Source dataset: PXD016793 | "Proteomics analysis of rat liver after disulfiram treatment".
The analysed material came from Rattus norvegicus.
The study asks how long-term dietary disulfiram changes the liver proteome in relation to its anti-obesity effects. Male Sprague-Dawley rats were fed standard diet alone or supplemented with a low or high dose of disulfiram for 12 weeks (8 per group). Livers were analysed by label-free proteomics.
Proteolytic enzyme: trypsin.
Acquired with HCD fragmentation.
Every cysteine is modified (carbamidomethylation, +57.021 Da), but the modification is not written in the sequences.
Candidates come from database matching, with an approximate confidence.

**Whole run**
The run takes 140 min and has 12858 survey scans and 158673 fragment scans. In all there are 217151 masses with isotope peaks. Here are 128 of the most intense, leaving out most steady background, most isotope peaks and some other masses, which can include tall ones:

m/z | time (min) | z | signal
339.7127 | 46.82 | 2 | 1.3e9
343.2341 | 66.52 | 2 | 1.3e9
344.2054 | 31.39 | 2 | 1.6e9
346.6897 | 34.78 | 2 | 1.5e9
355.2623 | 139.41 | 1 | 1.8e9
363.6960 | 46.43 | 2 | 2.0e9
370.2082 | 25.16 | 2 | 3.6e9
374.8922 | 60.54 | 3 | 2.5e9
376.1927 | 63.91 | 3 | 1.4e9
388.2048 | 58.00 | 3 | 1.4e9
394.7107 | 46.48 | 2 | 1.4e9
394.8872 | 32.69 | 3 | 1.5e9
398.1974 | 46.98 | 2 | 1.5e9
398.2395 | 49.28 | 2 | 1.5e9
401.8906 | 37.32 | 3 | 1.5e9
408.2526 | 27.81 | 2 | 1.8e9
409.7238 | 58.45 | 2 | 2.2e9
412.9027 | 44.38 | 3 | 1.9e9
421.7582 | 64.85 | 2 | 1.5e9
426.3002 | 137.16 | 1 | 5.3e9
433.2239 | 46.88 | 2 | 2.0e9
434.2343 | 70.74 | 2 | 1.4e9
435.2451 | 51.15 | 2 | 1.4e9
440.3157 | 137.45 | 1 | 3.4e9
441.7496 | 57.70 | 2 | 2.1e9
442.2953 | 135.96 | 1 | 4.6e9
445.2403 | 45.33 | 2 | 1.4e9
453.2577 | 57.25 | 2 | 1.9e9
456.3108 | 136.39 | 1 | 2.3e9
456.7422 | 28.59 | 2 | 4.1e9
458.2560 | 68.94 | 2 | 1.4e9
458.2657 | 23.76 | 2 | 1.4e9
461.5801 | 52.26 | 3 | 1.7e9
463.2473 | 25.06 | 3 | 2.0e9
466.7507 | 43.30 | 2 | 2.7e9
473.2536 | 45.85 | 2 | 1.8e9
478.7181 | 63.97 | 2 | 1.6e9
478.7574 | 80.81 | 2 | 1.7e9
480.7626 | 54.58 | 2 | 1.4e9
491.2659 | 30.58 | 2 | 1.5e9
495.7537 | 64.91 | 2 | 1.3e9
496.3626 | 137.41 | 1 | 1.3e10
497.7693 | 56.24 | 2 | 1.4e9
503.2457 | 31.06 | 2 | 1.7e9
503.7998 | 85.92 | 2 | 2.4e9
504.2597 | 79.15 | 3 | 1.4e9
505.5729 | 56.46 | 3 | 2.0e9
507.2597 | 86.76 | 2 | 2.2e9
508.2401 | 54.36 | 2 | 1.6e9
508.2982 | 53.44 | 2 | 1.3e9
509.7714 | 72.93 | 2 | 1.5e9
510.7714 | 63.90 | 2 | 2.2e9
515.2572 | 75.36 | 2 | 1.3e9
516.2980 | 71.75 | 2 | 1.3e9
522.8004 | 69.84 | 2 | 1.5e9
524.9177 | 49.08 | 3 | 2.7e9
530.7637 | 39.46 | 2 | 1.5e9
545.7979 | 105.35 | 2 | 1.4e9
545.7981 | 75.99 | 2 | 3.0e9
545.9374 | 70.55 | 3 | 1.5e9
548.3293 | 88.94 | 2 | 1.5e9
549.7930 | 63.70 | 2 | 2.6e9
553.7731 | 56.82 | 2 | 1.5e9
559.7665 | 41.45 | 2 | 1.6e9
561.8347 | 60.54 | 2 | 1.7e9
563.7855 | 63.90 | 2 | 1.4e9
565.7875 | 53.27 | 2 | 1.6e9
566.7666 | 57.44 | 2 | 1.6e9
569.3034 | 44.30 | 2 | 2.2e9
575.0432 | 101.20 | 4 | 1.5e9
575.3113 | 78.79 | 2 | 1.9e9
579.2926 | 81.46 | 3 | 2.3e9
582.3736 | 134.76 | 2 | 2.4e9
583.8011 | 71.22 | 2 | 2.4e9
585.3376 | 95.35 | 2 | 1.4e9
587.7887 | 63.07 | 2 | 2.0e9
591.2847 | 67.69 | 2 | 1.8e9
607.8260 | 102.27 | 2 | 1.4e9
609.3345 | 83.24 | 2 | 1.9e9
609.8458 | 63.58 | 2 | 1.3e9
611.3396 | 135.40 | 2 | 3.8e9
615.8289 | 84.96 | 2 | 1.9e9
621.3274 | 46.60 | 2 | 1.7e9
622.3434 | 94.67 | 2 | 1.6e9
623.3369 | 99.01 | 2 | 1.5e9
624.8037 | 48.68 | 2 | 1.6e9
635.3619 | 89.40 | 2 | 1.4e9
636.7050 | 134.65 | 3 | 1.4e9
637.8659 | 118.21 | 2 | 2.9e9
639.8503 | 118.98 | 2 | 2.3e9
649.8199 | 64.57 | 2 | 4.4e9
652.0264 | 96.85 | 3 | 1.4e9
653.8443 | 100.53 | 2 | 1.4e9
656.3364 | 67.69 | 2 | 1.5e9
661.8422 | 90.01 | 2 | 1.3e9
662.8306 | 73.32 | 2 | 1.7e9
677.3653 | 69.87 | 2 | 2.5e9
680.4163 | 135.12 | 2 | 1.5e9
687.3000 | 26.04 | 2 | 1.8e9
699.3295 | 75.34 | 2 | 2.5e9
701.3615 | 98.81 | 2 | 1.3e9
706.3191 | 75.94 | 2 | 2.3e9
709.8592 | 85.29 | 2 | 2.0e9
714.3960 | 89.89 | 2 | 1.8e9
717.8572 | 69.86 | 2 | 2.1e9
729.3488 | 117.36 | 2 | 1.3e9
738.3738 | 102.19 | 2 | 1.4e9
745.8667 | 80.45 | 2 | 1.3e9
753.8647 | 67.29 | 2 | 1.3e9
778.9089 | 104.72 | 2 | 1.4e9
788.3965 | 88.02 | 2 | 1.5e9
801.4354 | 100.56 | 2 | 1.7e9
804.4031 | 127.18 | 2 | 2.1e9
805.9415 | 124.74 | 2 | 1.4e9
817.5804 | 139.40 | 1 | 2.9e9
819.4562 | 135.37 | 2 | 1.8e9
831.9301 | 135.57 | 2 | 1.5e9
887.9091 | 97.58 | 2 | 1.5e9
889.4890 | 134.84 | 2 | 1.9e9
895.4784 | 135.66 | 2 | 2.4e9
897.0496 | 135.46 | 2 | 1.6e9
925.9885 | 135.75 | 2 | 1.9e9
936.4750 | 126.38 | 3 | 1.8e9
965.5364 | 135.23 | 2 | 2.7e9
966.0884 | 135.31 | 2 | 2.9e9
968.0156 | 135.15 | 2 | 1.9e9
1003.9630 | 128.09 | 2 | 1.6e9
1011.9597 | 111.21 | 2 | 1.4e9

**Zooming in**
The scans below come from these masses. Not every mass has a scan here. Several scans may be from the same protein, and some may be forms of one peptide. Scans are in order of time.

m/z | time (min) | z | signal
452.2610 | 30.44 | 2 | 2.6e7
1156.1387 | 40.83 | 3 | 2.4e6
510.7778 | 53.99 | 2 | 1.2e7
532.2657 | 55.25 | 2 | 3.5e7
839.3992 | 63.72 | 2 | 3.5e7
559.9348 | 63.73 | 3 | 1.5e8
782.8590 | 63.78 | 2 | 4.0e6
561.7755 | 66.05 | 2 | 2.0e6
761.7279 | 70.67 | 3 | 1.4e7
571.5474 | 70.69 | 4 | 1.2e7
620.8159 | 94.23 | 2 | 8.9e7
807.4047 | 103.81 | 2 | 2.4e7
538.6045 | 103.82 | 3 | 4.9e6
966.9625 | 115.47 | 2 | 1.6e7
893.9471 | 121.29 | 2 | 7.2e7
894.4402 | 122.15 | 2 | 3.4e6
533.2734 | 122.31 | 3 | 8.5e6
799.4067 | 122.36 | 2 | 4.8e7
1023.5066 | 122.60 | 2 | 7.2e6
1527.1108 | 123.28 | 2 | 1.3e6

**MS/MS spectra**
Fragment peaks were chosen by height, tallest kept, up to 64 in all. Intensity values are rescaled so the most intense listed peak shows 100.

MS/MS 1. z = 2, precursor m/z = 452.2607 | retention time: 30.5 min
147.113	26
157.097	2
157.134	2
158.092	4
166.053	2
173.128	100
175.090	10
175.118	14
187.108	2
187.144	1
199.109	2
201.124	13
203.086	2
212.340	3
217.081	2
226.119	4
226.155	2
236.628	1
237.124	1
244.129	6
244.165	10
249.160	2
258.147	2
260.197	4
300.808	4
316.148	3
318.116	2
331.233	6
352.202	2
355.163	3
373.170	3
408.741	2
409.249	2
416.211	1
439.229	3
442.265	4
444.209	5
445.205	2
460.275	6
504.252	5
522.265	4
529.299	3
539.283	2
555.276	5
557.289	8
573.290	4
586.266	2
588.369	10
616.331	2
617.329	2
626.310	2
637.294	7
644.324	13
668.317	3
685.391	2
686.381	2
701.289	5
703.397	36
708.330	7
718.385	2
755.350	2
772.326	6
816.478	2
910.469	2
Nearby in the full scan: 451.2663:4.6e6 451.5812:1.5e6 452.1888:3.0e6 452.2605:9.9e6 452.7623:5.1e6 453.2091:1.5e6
Interpretation: SLDKEAIK
How sure: 0.99
Assigned peaks: y1+ +K (147.113) | y2+ +I (260.197) | y3+ +A (331.233) | y4+ +E (460.275) | y5+ +K (588.369) | y6+ +D (703.397) | y6++ (352.202) | y7+ +L (816.478) | y7++ (408.741) | b2+ +SL (201.124) | b3+ +D (316.148) | b5+ +KE (573.290) | b6+ +A (644.324) | y4-H2O+ (442.265) | y6-H2O+ (685.391) | b5-H2O+ (555.276) | b6-H2O+ (626.310) | a2+ (173.128) | a6+ (616.331) | internal-DK (244.129) | internal-DKE-H2O (355.163) | internal-DKE (373.170) | internal-DKEA (444.209)

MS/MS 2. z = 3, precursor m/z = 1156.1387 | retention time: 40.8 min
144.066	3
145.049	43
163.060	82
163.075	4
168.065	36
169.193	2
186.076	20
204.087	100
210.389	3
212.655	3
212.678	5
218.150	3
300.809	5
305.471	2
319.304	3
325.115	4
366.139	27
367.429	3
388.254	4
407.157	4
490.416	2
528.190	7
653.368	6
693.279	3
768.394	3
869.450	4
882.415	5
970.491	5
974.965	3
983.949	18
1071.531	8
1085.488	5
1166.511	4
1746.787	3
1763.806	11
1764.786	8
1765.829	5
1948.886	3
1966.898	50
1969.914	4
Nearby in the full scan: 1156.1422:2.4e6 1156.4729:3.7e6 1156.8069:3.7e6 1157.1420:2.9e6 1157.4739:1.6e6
Interpretation: DAGYTN(HexNAc2Hex8)ATTTDQHGLAK
How sure: 0.90
Assigned peaks: y2+ +AK (218.150) | y4+ +GL (388.254) | y6+ +QH (653.368) | y7+ +D (768.394) | y8+ +T (869.450) | y9+ +T (970.491) | y10+ +T (1071.531) | b4+ (407.157) | b7+ +TNA (693.279) | ox HexNAc fragment (144.066) | ox HexNAc-2H2O (168.065) | ox HexNAc-H2O (186.076) | ox HexNAc (204.087) | ox HexHexNAc (366.139) | ox Hex2HexNAc (528.190) | Y0++ (882.415) | Y1++ (983.949) | Y2++ (1085.488) | Y3++ (1166.511) | Y0+ (1763.806) | Y1+ (1966.898)

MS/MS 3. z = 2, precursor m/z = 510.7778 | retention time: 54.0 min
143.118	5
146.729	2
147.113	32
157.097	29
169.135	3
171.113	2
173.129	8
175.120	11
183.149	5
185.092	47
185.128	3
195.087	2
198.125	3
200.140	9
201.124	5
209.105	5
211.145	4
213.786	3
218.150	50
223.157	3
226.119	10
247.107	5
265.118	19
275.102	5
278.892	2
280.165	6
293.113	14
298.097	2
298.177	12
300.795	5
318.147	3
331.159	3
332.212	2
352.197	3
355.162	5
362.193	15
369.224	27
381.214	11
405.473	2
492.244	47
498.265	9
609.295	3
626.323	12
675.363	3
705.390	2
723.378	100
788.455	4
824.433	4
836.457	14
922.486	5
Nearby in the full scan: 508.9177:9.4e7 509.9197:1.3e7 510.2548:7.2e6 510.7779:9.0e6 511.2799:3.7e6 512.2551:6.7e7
Interpretation: SPLPQEPPR
How sure: 0.99
Assigned peaks: y1+ +R (175.120) | y3+ +PP (369.224) | y4+ +E (498.265) | y5+ +Q (626.323) | y6+ +P (723.378) | y6++ (362.193) | y7+ +L (836.457) | b2+ +SP (185.092) | b3+ +L (298.177) | y3-NH3+ (352.197) | y5-NH3+ (609.295) | b3-H2O+ (280.165) | a2+ (157.097) | internal-PL-CO (183.149) | internal-PQ-CO (198.125) | internal-PL (211.145) | internal-PQ (226.119) | internal-PQE (355.162)

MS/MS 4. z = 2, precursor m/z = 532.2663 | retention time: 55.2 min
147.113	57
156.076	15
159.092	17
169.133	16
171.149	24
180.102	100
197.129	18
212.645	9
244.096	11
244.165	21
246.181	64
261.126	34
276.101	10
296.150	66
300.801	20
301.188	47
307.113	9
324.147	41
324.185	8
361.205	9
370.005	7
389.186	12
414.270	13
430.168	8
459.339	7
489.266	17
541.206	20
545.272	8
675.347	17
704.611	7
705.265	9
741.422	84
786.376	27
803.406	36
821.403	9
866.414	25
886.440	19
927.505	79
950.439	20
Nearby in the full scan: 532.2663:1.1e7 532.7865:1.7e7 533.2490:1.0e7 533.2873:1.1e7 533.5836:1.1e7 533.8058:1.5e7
Interpretation: IM(ox)QWQDVK
How sure: 0.99
Assigned peaks: y1+ +K (147.113) | y2+ +V (246.181) | y3+ +D (361.205) | y4+ +Q (489.266) | y5+ +W (675.347) | y6+ +Q (803.406) | y7+ +M(ox) (950.439) | b2+ +IM(ox) (261.126) | b3+ +Q (389.186) | y6-NH3+ (786.376) | y7-CH4SO+ (886.440) | b2-CH4SO+ (197.129) | imm(W) (159.092)

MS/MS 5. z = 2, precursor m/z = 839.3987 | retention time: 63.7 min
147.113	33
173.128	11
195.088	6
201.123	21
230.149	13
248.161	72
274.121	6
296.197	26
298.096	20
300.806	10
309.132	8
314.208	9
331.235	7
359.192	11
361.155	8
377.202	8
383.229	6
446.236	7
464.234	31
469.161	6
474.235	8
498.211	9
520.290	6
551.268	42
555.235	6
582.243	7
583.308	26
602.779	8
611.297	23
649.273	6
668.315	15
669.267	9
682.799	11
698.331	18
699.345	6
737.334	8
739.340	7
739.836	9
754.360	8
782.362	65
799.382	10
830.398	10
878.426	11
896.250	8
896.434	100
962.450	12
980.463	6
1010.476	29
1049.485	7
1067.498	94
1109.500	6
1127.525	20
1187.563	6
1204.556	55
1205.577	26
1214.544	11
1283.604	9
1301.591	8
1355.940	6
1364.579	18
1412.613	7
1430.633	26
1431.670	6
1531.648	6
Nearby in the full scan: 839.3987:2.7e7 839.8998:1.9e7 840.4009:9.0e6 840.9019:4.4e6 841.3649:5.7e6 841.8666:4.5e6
Interpretation: ISLCHGNPTFSSETK
How sure: 0.99
Assigned peaks: y1+ +K (147.113) | y2+ +T (248.161) | y3+ +E (377.202) | y4+ +S (464.234) | y5+ +S (551.268) | y6+ +F (698.331) | y7+ +T (799.382) | y8+ +P (896.434) | y9+ +N (1010.476) | y10+ +G (1067.498) | y11+ +H (1204.556) | y11++ (602.779) | y12+ +C (1364.579) | y12++ (682.799) | y13++ +L (739.340) | b2+ +IS (201.123) | b3+ +L (314.208) | b4+ +C (474.235) | b5+ +H (611.297) | b6+ +G (668.315) | b7+ +N (782.362) | b9+ +PT (980.463) | b10+ +F (1127.525) | b11+ +S (1214.544) | b12+ +S (1301.591) | b13+ +E (1430.633) | y2-H2O+ (230.149) | y3-H2O+ (359.192) | y8-H2O+ (878.426) | y10-H2O+ (1049.485) | b3-H2O+ (296.197) | b9-H2O+ (962.450) | b10-H2O+ (1109.500) | b13-H2O+ (1412.613) | a2+ (173.128) | a7+ (754.360) | p-H2O++ (830.398) | internal-HG (195.088) | internal-LC (274.121) | internal-CH (298.096) | internal-HGN (309.132) | internal-SLC (361.155) | internal-CHGN (469.161) | internal-SLCH (498.211) | y13++ isotope (739.836)

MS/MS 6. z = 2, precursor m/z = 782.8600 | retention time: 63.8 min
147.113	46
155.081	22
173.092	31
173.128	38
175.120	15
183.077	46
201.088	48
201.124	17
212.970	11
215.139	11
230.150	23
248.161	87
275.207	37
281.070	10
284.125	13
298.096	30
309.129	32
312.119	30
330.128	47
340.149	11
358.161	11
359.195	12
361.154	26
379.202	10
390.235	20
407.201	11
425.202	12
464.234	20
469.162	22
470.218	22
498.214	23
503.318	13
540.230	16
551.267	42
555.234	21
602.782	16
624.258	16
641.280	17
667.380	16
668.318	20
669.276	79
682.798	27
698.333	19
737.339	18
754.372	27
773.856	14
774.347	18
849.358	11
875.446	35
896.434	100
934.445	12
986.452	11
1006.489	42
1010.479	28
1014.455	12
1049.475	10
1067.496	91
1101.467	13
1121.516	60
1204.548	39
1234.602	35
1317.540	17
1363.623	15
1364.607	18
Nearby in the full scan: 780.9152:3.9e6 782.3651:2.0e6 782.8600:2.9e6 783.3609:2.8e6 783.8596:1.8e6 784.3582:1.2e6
Compared with scan 5, this peptide measures about 113.08 Da lighter. Recurring here: that scan's y6+, y8+, y9+, y10+, y11+, y11++, y12+ and y12++. Moved by the same mass: that scan's b3+ to 201.124 (b2+ here), b4+ to 361.154 (b3+ here), b5+ to 498.214 (b4+ here), b6+ to 555.234 (b5+ here), b7+ to 669.276 (b6+ here).
Interpretation: SLCHGNPTFSSETK
How sure: 0.99
Assigned peaks: y1+ +K (147.113) | y2+ +T (248.161) | y4+ +SE (464.234) | y5+ +S (551.267) | y6+ +F (698.333) | y8+ +PT (896.434) | y9+ +N (1010.479) | y10+ +G (1067.496) | y11+ +H (1204.548) | y11++ (602.782) | y12+ +C (1364.607) | y12++ (682.798) | b2+ +SL (201.124) | b3+ +C (361.154) | b4+ +H (498.214) | b5+ +G (555.234) | b6+ +N (669.276) | b9+ +PTF (1014.455) | b10+ +S (1101.467) | b12+ +SE (1317.540) | y2-H2O+ (230.150) | y3-H2O+ (359.195) | y10-H2O+ (1049.475) | b8-H2O+ (849.358) | a2+ (173.128) | a4+ (470.218) | a6+ (641.280) | a9+ (986.452) | p-H2O++ (773.856) | p-NH3++ (774.347) | internal-CH (298.096) | internal-HGN (309.129) | internal-CHGN (469.162)

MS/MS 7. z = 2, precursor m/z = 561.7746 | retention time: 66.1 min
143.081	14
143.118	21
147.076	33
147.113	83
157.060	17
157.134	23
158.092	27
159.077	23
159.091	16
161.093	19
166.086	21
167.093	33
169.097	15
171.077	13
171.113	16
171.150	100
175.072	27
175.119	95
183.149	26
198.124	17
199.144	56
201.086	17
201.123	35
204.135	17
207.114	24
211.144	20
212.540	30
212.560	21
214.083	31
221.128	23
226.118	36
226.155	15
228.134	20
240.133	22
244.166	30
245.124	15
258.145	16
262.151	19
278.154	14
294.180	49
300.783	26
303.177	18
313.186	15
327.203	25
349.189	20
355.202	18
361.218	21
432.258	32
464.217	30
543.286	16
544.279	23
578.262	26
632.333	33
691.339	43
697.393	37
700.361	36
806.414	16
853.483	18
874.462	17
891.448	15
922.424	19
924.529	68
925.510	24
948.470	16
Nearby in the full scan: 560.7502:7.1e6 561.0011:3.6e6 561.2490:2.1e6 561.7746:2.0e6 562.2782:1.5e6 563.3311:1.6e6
Interpretation: SSGSLLNN(deam)AMK
How sure: 0.95
Assigned peaks: y1+ +K (147.113) | y2+ +M (278.154) | y3+ +A (349.189) | y4+ +N(deam) (464.217) | y5+ +N (578.262) | y6+ +L (691.339) | y8+ +SL (891.448) | y9+ +G (948.470) | b2+ +SS (175.072) | b2-H2O+ (157.060) | b3-H2O+ (214.083) | a2+ (147.076) | internal-GSL-H2O (240.133) | internal-GSL (258.145)

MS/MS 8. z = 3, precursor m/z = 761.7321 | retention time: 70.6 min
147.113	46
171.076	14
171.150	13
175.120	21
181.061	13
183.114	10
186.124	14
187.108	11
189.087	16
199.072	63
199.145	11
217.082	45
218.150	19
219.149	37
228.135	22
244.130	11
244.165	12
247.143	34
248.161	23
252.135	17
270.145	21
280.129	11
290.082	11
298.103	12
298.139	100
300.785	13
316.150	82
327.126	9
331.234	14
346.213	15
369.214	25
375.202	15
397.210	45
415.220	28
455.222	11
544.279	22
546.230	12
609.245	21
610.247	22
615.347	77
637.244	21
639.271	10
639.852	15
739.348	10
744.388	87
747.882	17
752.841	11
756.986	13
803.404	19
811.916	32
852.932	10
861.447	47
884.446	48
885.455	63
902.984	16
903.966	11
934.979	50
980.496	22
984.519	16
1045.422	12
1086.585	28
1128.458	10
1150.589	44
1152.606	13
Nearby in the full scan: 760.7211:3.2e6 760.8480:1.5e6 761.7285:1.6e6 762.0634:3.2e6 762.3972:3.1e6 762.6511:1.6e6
Interpretation: ESVVFVQTDKPM(ox)YKPGQSVK
How sure: 0.99
Assigned peaks: y1+ +K (147.113) | y6+ (615.347) | y10+ (1150.589) | y11++ +K (639.852) | y13++ +TD (747.882) | y14++ +Q (811.916) | y15++ +V (861.447) | y16++ +F (934.979) | y17++ +V (984.519) | b2+ +ES (217.082) | b3+ +V (316.150) | b4+ +V (415.220) | y14-NH3++ (803.404) | y15-NH3++ (852.932) | y16-CH4SO++ (902.984) | b2-H2O+ (199.072) | b3-H2O+ (298.139) | b4-H2O+ (397.210) | b5-H2O+ (544.279) | a2+ (189.087) | internal-VV-CO (171.150) | internal-SV (187.108) | internal-VV (199.145) | internal-VF-CO (219.149) | internal-VQ (228.135) | internal-DK (244.130) | internal-VF (247.143) | internal-VVF (346.213) | internal-FVQ (375.202)

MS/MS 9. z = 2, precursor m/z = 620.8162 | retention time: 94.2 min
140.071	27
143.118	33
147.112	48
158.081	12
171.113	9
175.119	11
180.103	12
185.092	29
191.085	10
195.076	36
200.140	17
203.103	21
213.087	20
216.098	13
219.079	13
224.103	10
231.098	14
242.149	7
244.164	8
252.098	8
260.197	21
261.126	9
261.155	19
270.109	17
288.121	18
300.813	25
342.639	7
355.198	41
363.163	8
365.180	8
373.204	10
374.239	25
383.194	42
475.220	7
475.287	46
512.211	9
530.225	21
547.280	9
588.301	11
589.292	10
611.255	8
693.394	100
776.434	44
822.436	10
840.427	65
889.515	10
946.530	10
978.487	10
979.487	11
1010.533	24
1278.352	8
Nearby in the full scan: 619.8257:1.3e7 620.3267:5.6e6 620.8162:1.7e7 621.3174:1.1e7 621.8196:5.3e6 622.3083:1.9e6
Interpretation: ETGLM(ox)AFTNLK
How sure: 0.99
Assigned peaks: y1+ +K (147.112) | y2+ +L (260.197) | y3+ +N (374.239) | y4+ +T (475.287) | y6+ +AF (693.394) | y7+ +M(ox) (840.427) | y9+ +GL (1010.533) | b2+ +ET (231.098) | b3+ +G (288.121) | y7-CH4SO+ (776.434) | y8-CH4SO+ (889.515) | y9-CH4SO+ (946.530) | b2-H2O+ (213.087) | b3-H2O+ (270.109) | b4-H2O+ (383.194) | b5-H2O+ (530.225) | a2+ (203.103) | internal-GL-CO (143.118) | internal-GL (171.113) | internal-M(ox)A-CO (191.085) | internal-TN (216.098) | internal-M(ox)A (219.079) | internal-LM(ox) (261.126) | internal-FTN (363.163)

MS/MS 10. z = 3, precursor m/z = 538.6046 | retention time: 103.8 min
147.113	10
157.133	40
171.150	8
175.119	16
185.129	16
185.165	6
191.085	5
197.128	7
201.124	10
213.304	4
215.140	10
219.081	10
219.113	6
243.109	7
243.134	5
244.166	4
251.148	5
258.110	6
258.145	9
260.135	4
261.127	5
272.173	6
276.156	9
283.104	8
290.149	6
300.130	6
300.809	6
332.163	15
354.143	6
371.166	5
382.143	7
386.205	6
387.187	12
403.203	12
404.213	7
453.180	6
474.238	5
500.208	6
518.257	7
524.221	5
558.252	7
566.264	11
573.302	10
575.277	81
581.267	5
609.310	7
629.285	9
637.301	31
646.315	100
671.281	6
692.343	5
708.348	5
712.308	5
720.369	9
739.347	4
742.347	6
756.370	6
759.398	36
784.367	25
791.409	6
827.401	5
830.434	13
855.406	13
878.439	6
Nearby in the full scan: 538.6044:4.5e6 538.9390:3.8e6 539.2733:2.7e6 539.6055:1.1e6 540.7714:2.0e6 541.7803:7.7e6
Interpretation: ALM(ox)AYAFALAGNQEK
How sure: 0.99
Assigned peaks: y1+ +K (147.113) | y2+ +E (276.156) | y3+ +Q (404.213) | y4+ +N (518.257) | y5+ +G (575.277) | y6+ +A (646.315) | y7+ +L (759.398) | y8+ +A (830.434) | b2+ +AL (185.129) | b3+ +M(ox) (332.163) | b4+ +A (403.203) | b5+ +Y (566.264) | b6+ +A (637.301) | b7+ +F (784.367) | b8+ +A (855.406) | y2-H2O+ (258.145) | y3-H2O+ (386.205) | y3-NH3+ (387.187) | y5-NH3+ (558.252) | y6-NH3+ (629.285) | b6-CH4SO+ (573.302) | b7-CH4SO+ (720.369) | b8-CH4SO+ (791.409) | a2+ (157.133) | a6+ (609.310) | a7+ (756.370) | internal-M(ox)A-CO (191.085) | internal-M(ox)A (219.081) | internal-AF (219.113) | internal-NQ (243.109) | internal-QE (258.110) | internal-LM(ox) (261.127) | internal-AFA (290.149) | internal-GNQ (300.130) | internal-AGNQ (371.166) | internal-M(ox)AY (382.143) | internal-M(ox)AYA (453.180)

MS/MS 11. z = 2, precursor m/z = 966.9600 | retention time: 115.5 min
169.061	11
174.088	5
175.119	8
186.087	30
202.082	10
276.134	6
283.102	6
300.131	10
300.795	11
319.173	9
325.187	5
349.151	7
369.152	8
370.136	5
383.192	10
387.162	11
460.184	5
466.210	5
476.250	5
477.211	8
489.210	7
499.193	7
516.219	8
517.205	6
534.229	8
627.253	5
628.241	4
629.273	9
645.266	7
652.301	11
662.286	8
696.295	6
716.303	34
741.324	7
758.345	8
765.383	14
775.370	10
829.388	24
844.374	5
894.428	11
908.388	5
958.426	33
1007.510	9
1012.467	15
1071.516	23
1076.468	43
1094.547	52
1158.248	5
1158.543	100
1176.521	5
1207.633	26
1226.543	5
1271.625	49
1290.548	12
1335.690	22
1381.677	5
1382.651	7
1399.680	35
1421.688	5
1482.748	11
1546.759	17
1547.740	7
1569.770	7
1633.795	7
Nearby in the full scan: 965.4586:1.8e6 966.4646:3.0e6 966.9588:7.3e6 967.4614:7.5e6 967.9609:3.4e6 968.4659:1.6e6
Interpretation: GQNSFQISLEISYM(ox)GSR
How sure: 0.99
Assigned peaks: y1+ +R (175.119) | y3+ +GS (319.173) | y4+ +M(ox) (466.210) | y5+ +Y (629.273) | y6+ +S (716.303) | y7+ +I (829.388) | y8+ +E (958.426) | y9+ +L (1071.516) | y10+ +S (1158.543) | y11+ +I (1271.625) | y12+ +Q (1399.680) | y13+ +F (1546.759) | y14+ +S (1633.795) | b2+ +GQ (186.087) | b3+ +N (300.131) | b4+ +S (387.162) | b5+ +F (534.229) | b6+ +Q (662.286) | b7+ +I (775.370) | y6-CH4SO+ (652.301) | y7-CH4SO+ (765.383) | y8-CH4SO+ (894.428) | y9-CH4SO+ (1007.510) | y10-CH4SO+ (1094.547) | y11-CH4SO+ (1207.633) | y12-CH4SO+ (1335.690) | y12-H2O+ (1381.677) | y12-NH3+ (1382.651) | y13-CH4SO+ (1482.748) | b2-NH3+ (169.061) | b3-NH3+ (283.102) | b4-H2O+ (369.152) | b4-NH3+ (370.136) | b5-H2O+ (516.219) | b5-NH3+ (517.205) | b6-NH3+ (645.266) | b7-NH3+ (758.345) | internal-NS-CO (174.088) | internal-NS (202.082) | internal-FQ (276.134) | internal-NSF (349.151) | internal-SFQI (476.250) | internal-QNSF (477.211)

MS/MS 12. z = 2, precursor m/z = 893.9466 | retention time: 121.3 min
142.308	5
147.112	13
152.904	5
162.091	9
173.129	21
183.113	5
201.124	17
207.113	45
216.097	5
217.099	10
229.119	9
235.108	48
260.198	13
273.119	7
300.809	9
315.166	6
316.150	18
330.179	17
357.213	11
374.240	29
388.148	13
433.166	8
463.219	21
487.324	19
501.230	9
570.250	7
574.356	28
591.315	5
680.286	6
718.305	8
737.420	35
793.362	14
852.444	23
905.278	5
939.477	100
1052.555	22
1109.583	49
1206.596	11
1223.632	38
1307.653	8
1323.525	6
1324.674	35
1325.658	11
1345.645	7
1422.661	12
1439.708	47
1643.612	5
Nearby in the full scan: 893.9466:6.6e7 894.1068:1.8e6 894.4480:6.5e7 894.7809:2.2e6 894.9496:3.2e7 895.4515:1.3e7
Interpretation: FSIDTNGISDYSLNIK
How sure: 0.99
Assigned peaks: y1+ +K (147.112) | y2+ +I (260.198) | y3+ +N (374.240) | y4+ +L (487.324) | y5+ +S (574.356) | y6+ +Y (737.420) | y7+ +D (852.444) | y8+ +S (939.477) | y9+ +I (1052.555) | y10+ +G (1109.583) | y11+ +N (1223.632) | y12+ +T (1324.674) | y13+ +D (1439.708) | b2+ +FS (235.108) | b4+ +ID (463.219) | y3-NH3+ (357.213) | y11-NH3+ (1206.596) | y12-NH3+ (1307.653) | y13-NH3+ (1422.661) | b2-H2O+ (217.099) | b3-H2O+ (330.179) | b7-NH3+ (718.305) | a2+ (207.113) | internal-SI-CO (173.129) | internal-SI-H2O (183.113) | internal-SI (201.124) | internal-TN (216.097) | internal-ID (229.119) | internal-TNG (273.119) | internal-SLN (315.166) | internal-SID (316.150) | internal-DTNG (388.148)

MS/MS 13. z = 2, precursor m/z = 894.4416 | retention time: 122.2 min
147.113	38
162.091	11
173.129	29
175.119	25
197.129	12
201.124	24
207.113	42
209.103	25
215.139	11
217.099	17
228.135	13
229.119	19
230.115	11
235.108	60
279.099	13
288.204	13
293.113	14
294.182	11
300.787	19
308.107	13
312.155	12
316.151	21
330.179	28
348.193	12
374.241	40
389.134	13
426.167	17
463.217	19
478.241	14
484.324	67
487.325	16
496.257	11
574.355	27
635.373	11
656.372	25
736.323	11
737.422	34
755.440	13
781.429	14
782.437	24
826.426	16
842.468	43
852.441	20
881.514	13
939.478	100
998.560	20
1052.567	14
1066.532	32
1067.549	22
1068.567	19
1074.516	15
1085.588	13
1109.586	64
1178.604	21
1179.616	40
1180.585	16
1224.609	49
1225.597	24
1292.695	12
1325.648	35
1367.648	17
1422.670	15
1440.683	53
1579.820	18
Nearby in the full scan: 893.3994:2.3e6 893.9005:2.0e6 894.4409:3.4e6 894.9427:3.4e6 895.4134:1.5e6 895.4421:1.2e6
Compared with scan 12, this peptide measures about 0.99 Da heavier. The peaks in common include scan 12's y3+, y4+, y5+, y6+, y7+, y8+, y9+ and y10+. Shifted by that mass: scan 12's y11+ to 1224.609, y12+ to 1325.648, y13+ to 1440.683.
Interpretation: FSIDTN(deam)GISDYSLNIK
How sure: 0.99
Assigned peaks: y1+ +K (147.113) | y3+ +NI (374.241) | y4+ +L (487.325) | y5+ +S (574.355) | y6+ +Y (737.422) | y7+ +D (852.441) | y8+ +S (939.478) | y9+ +I (1052.567) | y10+ +G (1109.586) | y11+ +N(deam) (1224.609) | y12+ +T (1325.648) | y13+ +D (1440.683) | b2+ +FS (235.108) | b3+ +I (348.193) | b4+ +D (463.217) | b7+ +TN(deam)G (736.323) | y13-H2O+ (1422.670) | b2-H2O+ (217.099) | b3-H2O+ (330.179) | a2+ (207.113) | internal-SI-CO (173.129) | internal-SI (201.124) | internal-LN (228.135) | internal-ID (229.119) | internal-DY (279.099) | internal-SID (316.151)

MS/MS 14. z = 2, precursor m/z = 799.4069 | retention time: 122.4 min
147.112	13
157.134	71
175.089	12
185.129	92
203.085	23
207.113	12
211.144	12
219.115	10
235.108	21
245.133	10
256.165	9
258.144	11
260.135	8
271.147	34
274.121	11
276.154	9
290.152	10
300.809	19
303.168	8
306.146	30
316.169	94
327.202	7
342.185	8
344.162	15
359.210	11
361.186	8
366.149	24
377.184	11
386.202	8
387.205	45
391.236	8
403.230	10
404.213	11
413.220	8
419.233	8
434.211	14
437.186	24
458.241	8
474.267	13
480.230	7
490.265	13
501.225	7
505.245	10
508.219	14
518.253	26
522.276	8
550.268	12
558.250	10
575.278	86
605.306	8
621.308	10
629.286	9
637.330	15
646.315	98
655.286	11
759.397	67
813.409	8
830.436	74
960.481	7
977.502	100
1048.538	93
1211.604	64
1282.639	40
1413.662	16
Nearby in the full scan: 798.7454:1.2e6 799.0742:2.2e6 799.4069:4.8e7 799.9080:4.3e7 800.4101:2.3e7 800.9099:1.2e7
Against scan 10, the neutral mass is about 15.99 Da lighter. Shared peaks include that scan's y1+, y2+, y3+, y4+, y5+, y6+, y7+ and y8+. Shifted by that mass: scan 10's b3+ to 316.169, b4+ to 387.205, b5+ to 550.268, b6+ to 621.308.
Interpretation: ALMAYAFALAGNQEK
How sure: 0.99
Assigned peaks: y1+ +K (147.112) | y2+ +E (276.154) | y3+ +Q (404.213) | y4+ +N (518.253) | y5+ +G (575.278) | y6+ +A (646.315) | y7+ +L (759.397) | y8+ +A (830.436) | y9+ +F (977.502) | y10+ +A (1048.538) | y11+ +Y (1211.604) | y12+ +A (1282.639) | b2+ +AL (185.129) | b3+ +M (316.169) | b4+ +A (387.205) | b5+ +Y (550.268) | b6+ +A (621.308) | y2-H2O+ (258.144) | y3-H2O+ (386.202) | y4-NH3+ (501.225) | y5-NH3+ (558.250) | y6-NH3+ (629.286) | y8-NH3+ (813.409) | y9-NH3+ (960.481) | a2+ (157.134) | a4+ (359.210) | a5+ (522.276) | internal-MA-CO (175.089) | internal-MA (203.085) | internal-AY-CO (207.113) | internal-AY (235.108) | internal-LM (245.133) | internal-ALA (256.165) | internal-AYA (306.146) | internal-MAY (366.149) | internal-AFAL (403.230) | internal-MAYA (437.186)

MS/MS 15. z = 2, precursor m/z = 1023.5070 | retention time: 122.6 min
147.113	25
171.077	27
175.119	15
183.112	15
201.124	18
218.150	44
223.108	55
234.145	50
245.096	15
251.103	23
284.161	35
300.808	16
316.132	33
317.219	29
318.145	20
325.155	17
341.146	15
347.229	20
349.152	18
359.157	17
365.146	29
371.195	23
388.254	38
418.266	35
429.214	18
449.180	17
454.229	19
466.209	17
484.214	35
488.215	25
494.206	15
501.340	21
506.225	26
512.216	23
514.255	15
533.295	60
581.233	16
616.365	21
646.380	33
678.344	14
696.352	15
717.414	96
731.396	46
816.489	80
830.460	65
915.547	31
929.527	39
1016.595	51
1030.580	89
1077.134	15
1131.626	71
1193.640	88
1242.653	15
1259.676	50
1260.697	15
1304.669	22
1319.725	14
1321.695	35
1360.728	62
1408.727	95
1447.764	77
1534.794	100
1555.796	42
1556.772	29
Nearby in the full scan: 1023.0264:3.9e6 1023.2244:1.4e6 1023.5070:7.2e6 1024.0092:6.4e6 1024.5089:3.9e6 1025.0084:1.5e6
Interpretation: SYGGFSSTQDTVVALDALSK
How sure: 0.99
Assigned peaks: y1+ +K (147.113) | y2+ +S (234.145) | y3+ +L (347.229) | y4+ +A (418.266) | y5+ +D (533.295) | y6+ +L (646.380) | y7+ +A (717.414) | y8+ +V (816.489) | y9+ +V (915.547) | y10+ +T (1016.595) | y11+ +D (1131.626) | y12+ +Q (1259.676) | y13+ +T (1360.728) | y14+ +S (1447.764) | y15+ +S (1534.794) | b2+ +SY (251.103) | b4+ +GG (365.146) | b5+ +F (512.216) | y12-NH3+ (1242.653) | b5-H2O+ (494.206) | b6-H2O+ (581.233) | a2+ (223.108) | internal-TV-H2O (183.112) | internal-TV (201.124) | internal-GGFS (349.152) | internal-ALDA (371.195)

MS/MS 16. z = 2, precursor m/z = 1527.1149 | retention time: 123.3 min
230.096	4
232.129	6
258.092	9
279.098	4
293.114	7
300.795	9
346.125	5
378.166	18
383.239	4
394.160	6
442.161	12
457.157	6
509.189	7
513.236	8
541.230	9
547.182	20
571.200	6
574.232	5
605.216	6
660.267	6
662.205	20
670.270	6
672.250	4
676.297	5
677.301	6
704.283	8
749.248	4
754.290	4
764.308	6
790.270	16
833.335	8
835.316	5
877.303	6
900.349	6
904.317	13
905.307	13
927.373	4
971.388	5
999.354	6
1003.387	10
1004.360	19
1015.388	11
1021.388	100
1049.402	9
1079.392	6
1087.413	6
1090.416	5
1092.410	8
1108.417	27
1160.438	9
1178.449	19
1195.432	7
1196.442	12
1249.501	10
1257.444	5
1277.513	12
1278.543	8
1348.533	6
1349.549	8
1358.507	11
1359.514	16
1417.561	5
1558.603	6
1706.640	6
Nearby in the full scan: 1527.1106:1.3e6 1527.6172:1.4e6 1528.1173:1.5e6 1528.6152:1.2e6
Interpretation: VYDYYETDEVAFAEYSSPCSSDDQNV
How sure: 0.99
Assigned peaks: y2+ +NV (232.129) | y7+ (764.308) | y9+ +PC (1021.388) | y10+ +S (1108.417) | y11+ +S (1195.432) | y12+ +Y (1358.507) | y14+ +AE (1558.603) | b3+ +VYD (378.166) | b4+ +Y (541.230) | b5+ +Y (704.283) | b6+ +E (833.335) | b8+ +TD (1049.402) | b9+ +E (1178.449) | b10+ +V (1277.513) | b11+ +A (1348.533) | y9-H2O+ (1003.387) | y9-NH3+ (1004.360) | y10-H2O+ (1090.416) | b9-H2O+ (1160.438) | a4+ (513.236) | a5+ (676.297) | internal-PC-CO (230.096) | internal-PC (258.092) | internal-YD (279.098) | internal-YE (293.114) | internal-ETD (346.125) | internal-YET (394.160) | internal-YDY (442.161) | internal-YETD (509.189) | internal-PCSSD (547.182) | internal-DYYE (571.200) | internal-PCSSDD (662.205) | y12+ isotope (1359.514)

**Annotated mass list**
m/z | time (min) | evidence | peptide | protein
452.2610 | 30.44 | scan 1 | SLDKEAIK | A1i3 (or a close relative)
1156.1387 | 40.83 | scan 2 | DAGYTN(HexNAc2Hex8)ATTTDQHGLAK | A1i3
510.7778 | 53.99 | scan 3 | SPLPQEPPR | A1i3
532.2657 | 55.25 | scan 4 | IM(ox)QWQDVK | A1i3 (or a close relative)
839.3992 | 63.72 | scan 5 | ISLCHGNPTFSSETK | A1i3
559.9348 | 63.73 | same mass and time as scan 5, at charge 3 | ISLCHGNPTFSSETK | A1i3
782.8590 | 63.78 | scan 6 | SLCHGNPTFSSETK | A1i3
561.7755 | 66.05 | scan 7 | SSGSLLNN(deam)AMK | A1i3 (or a close relative)
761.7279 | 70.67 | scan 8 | ESVVFVQTDKPM(ox)YKPGQSVK | A1i3 (or a close relative)
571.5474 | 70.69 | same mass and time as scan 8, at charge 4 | ESVVFVQTDKPM(ox)YKPGQSVK | A1i3 (or a close relative)
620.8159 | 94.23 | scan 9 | ETGLM(ox)AFTNLK | A1i3
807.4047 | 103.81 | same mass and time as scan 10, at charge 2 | ALM(ox)AYAFALAGNQEK | A1i3
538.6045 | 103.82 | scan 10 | ALM(ox)AYAFALAGNQEK | A1i3
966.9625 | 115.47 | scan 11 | GQNSFQISLEISYM(ox)GSR | A1i3
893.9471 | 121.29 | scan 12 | FSIDTNGISDYSLNIK | A1i3
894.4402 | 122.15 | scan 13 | FSIDTN(deam)GISDYSLNIK | A1i3
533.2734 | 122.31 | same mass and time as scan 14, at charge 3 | ALMAYAFALAGNQEK | A1i3
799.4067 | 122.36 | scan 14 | ALMAYAFALAGNQEK | A1i3
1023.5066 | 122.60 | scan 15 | SYGGFSSTQDTVVALDALSK | A1i3
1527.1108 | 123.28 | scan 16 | VYDYYETDEVAFAEYSSPCSSDDQNV | A1i3

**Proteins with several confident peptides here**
- Scans 1, 2, 3, 4, 5, 6, 7, 8, 9, 10, 11, 12, 13, 14, 15 and 16: 14 peptides of Alpha-1-inhibitor 3 (A1i3, P14046). These scans cover residues 126-145, 175-182, 266-280, 388-420, 661-671, 713-721, 1085-1095, 1151-1165, 1172-1179, 1247-1266, 1360-1376 and 1452-1477 of its 1477 residues. 4 of the peptides could also come from a close relative.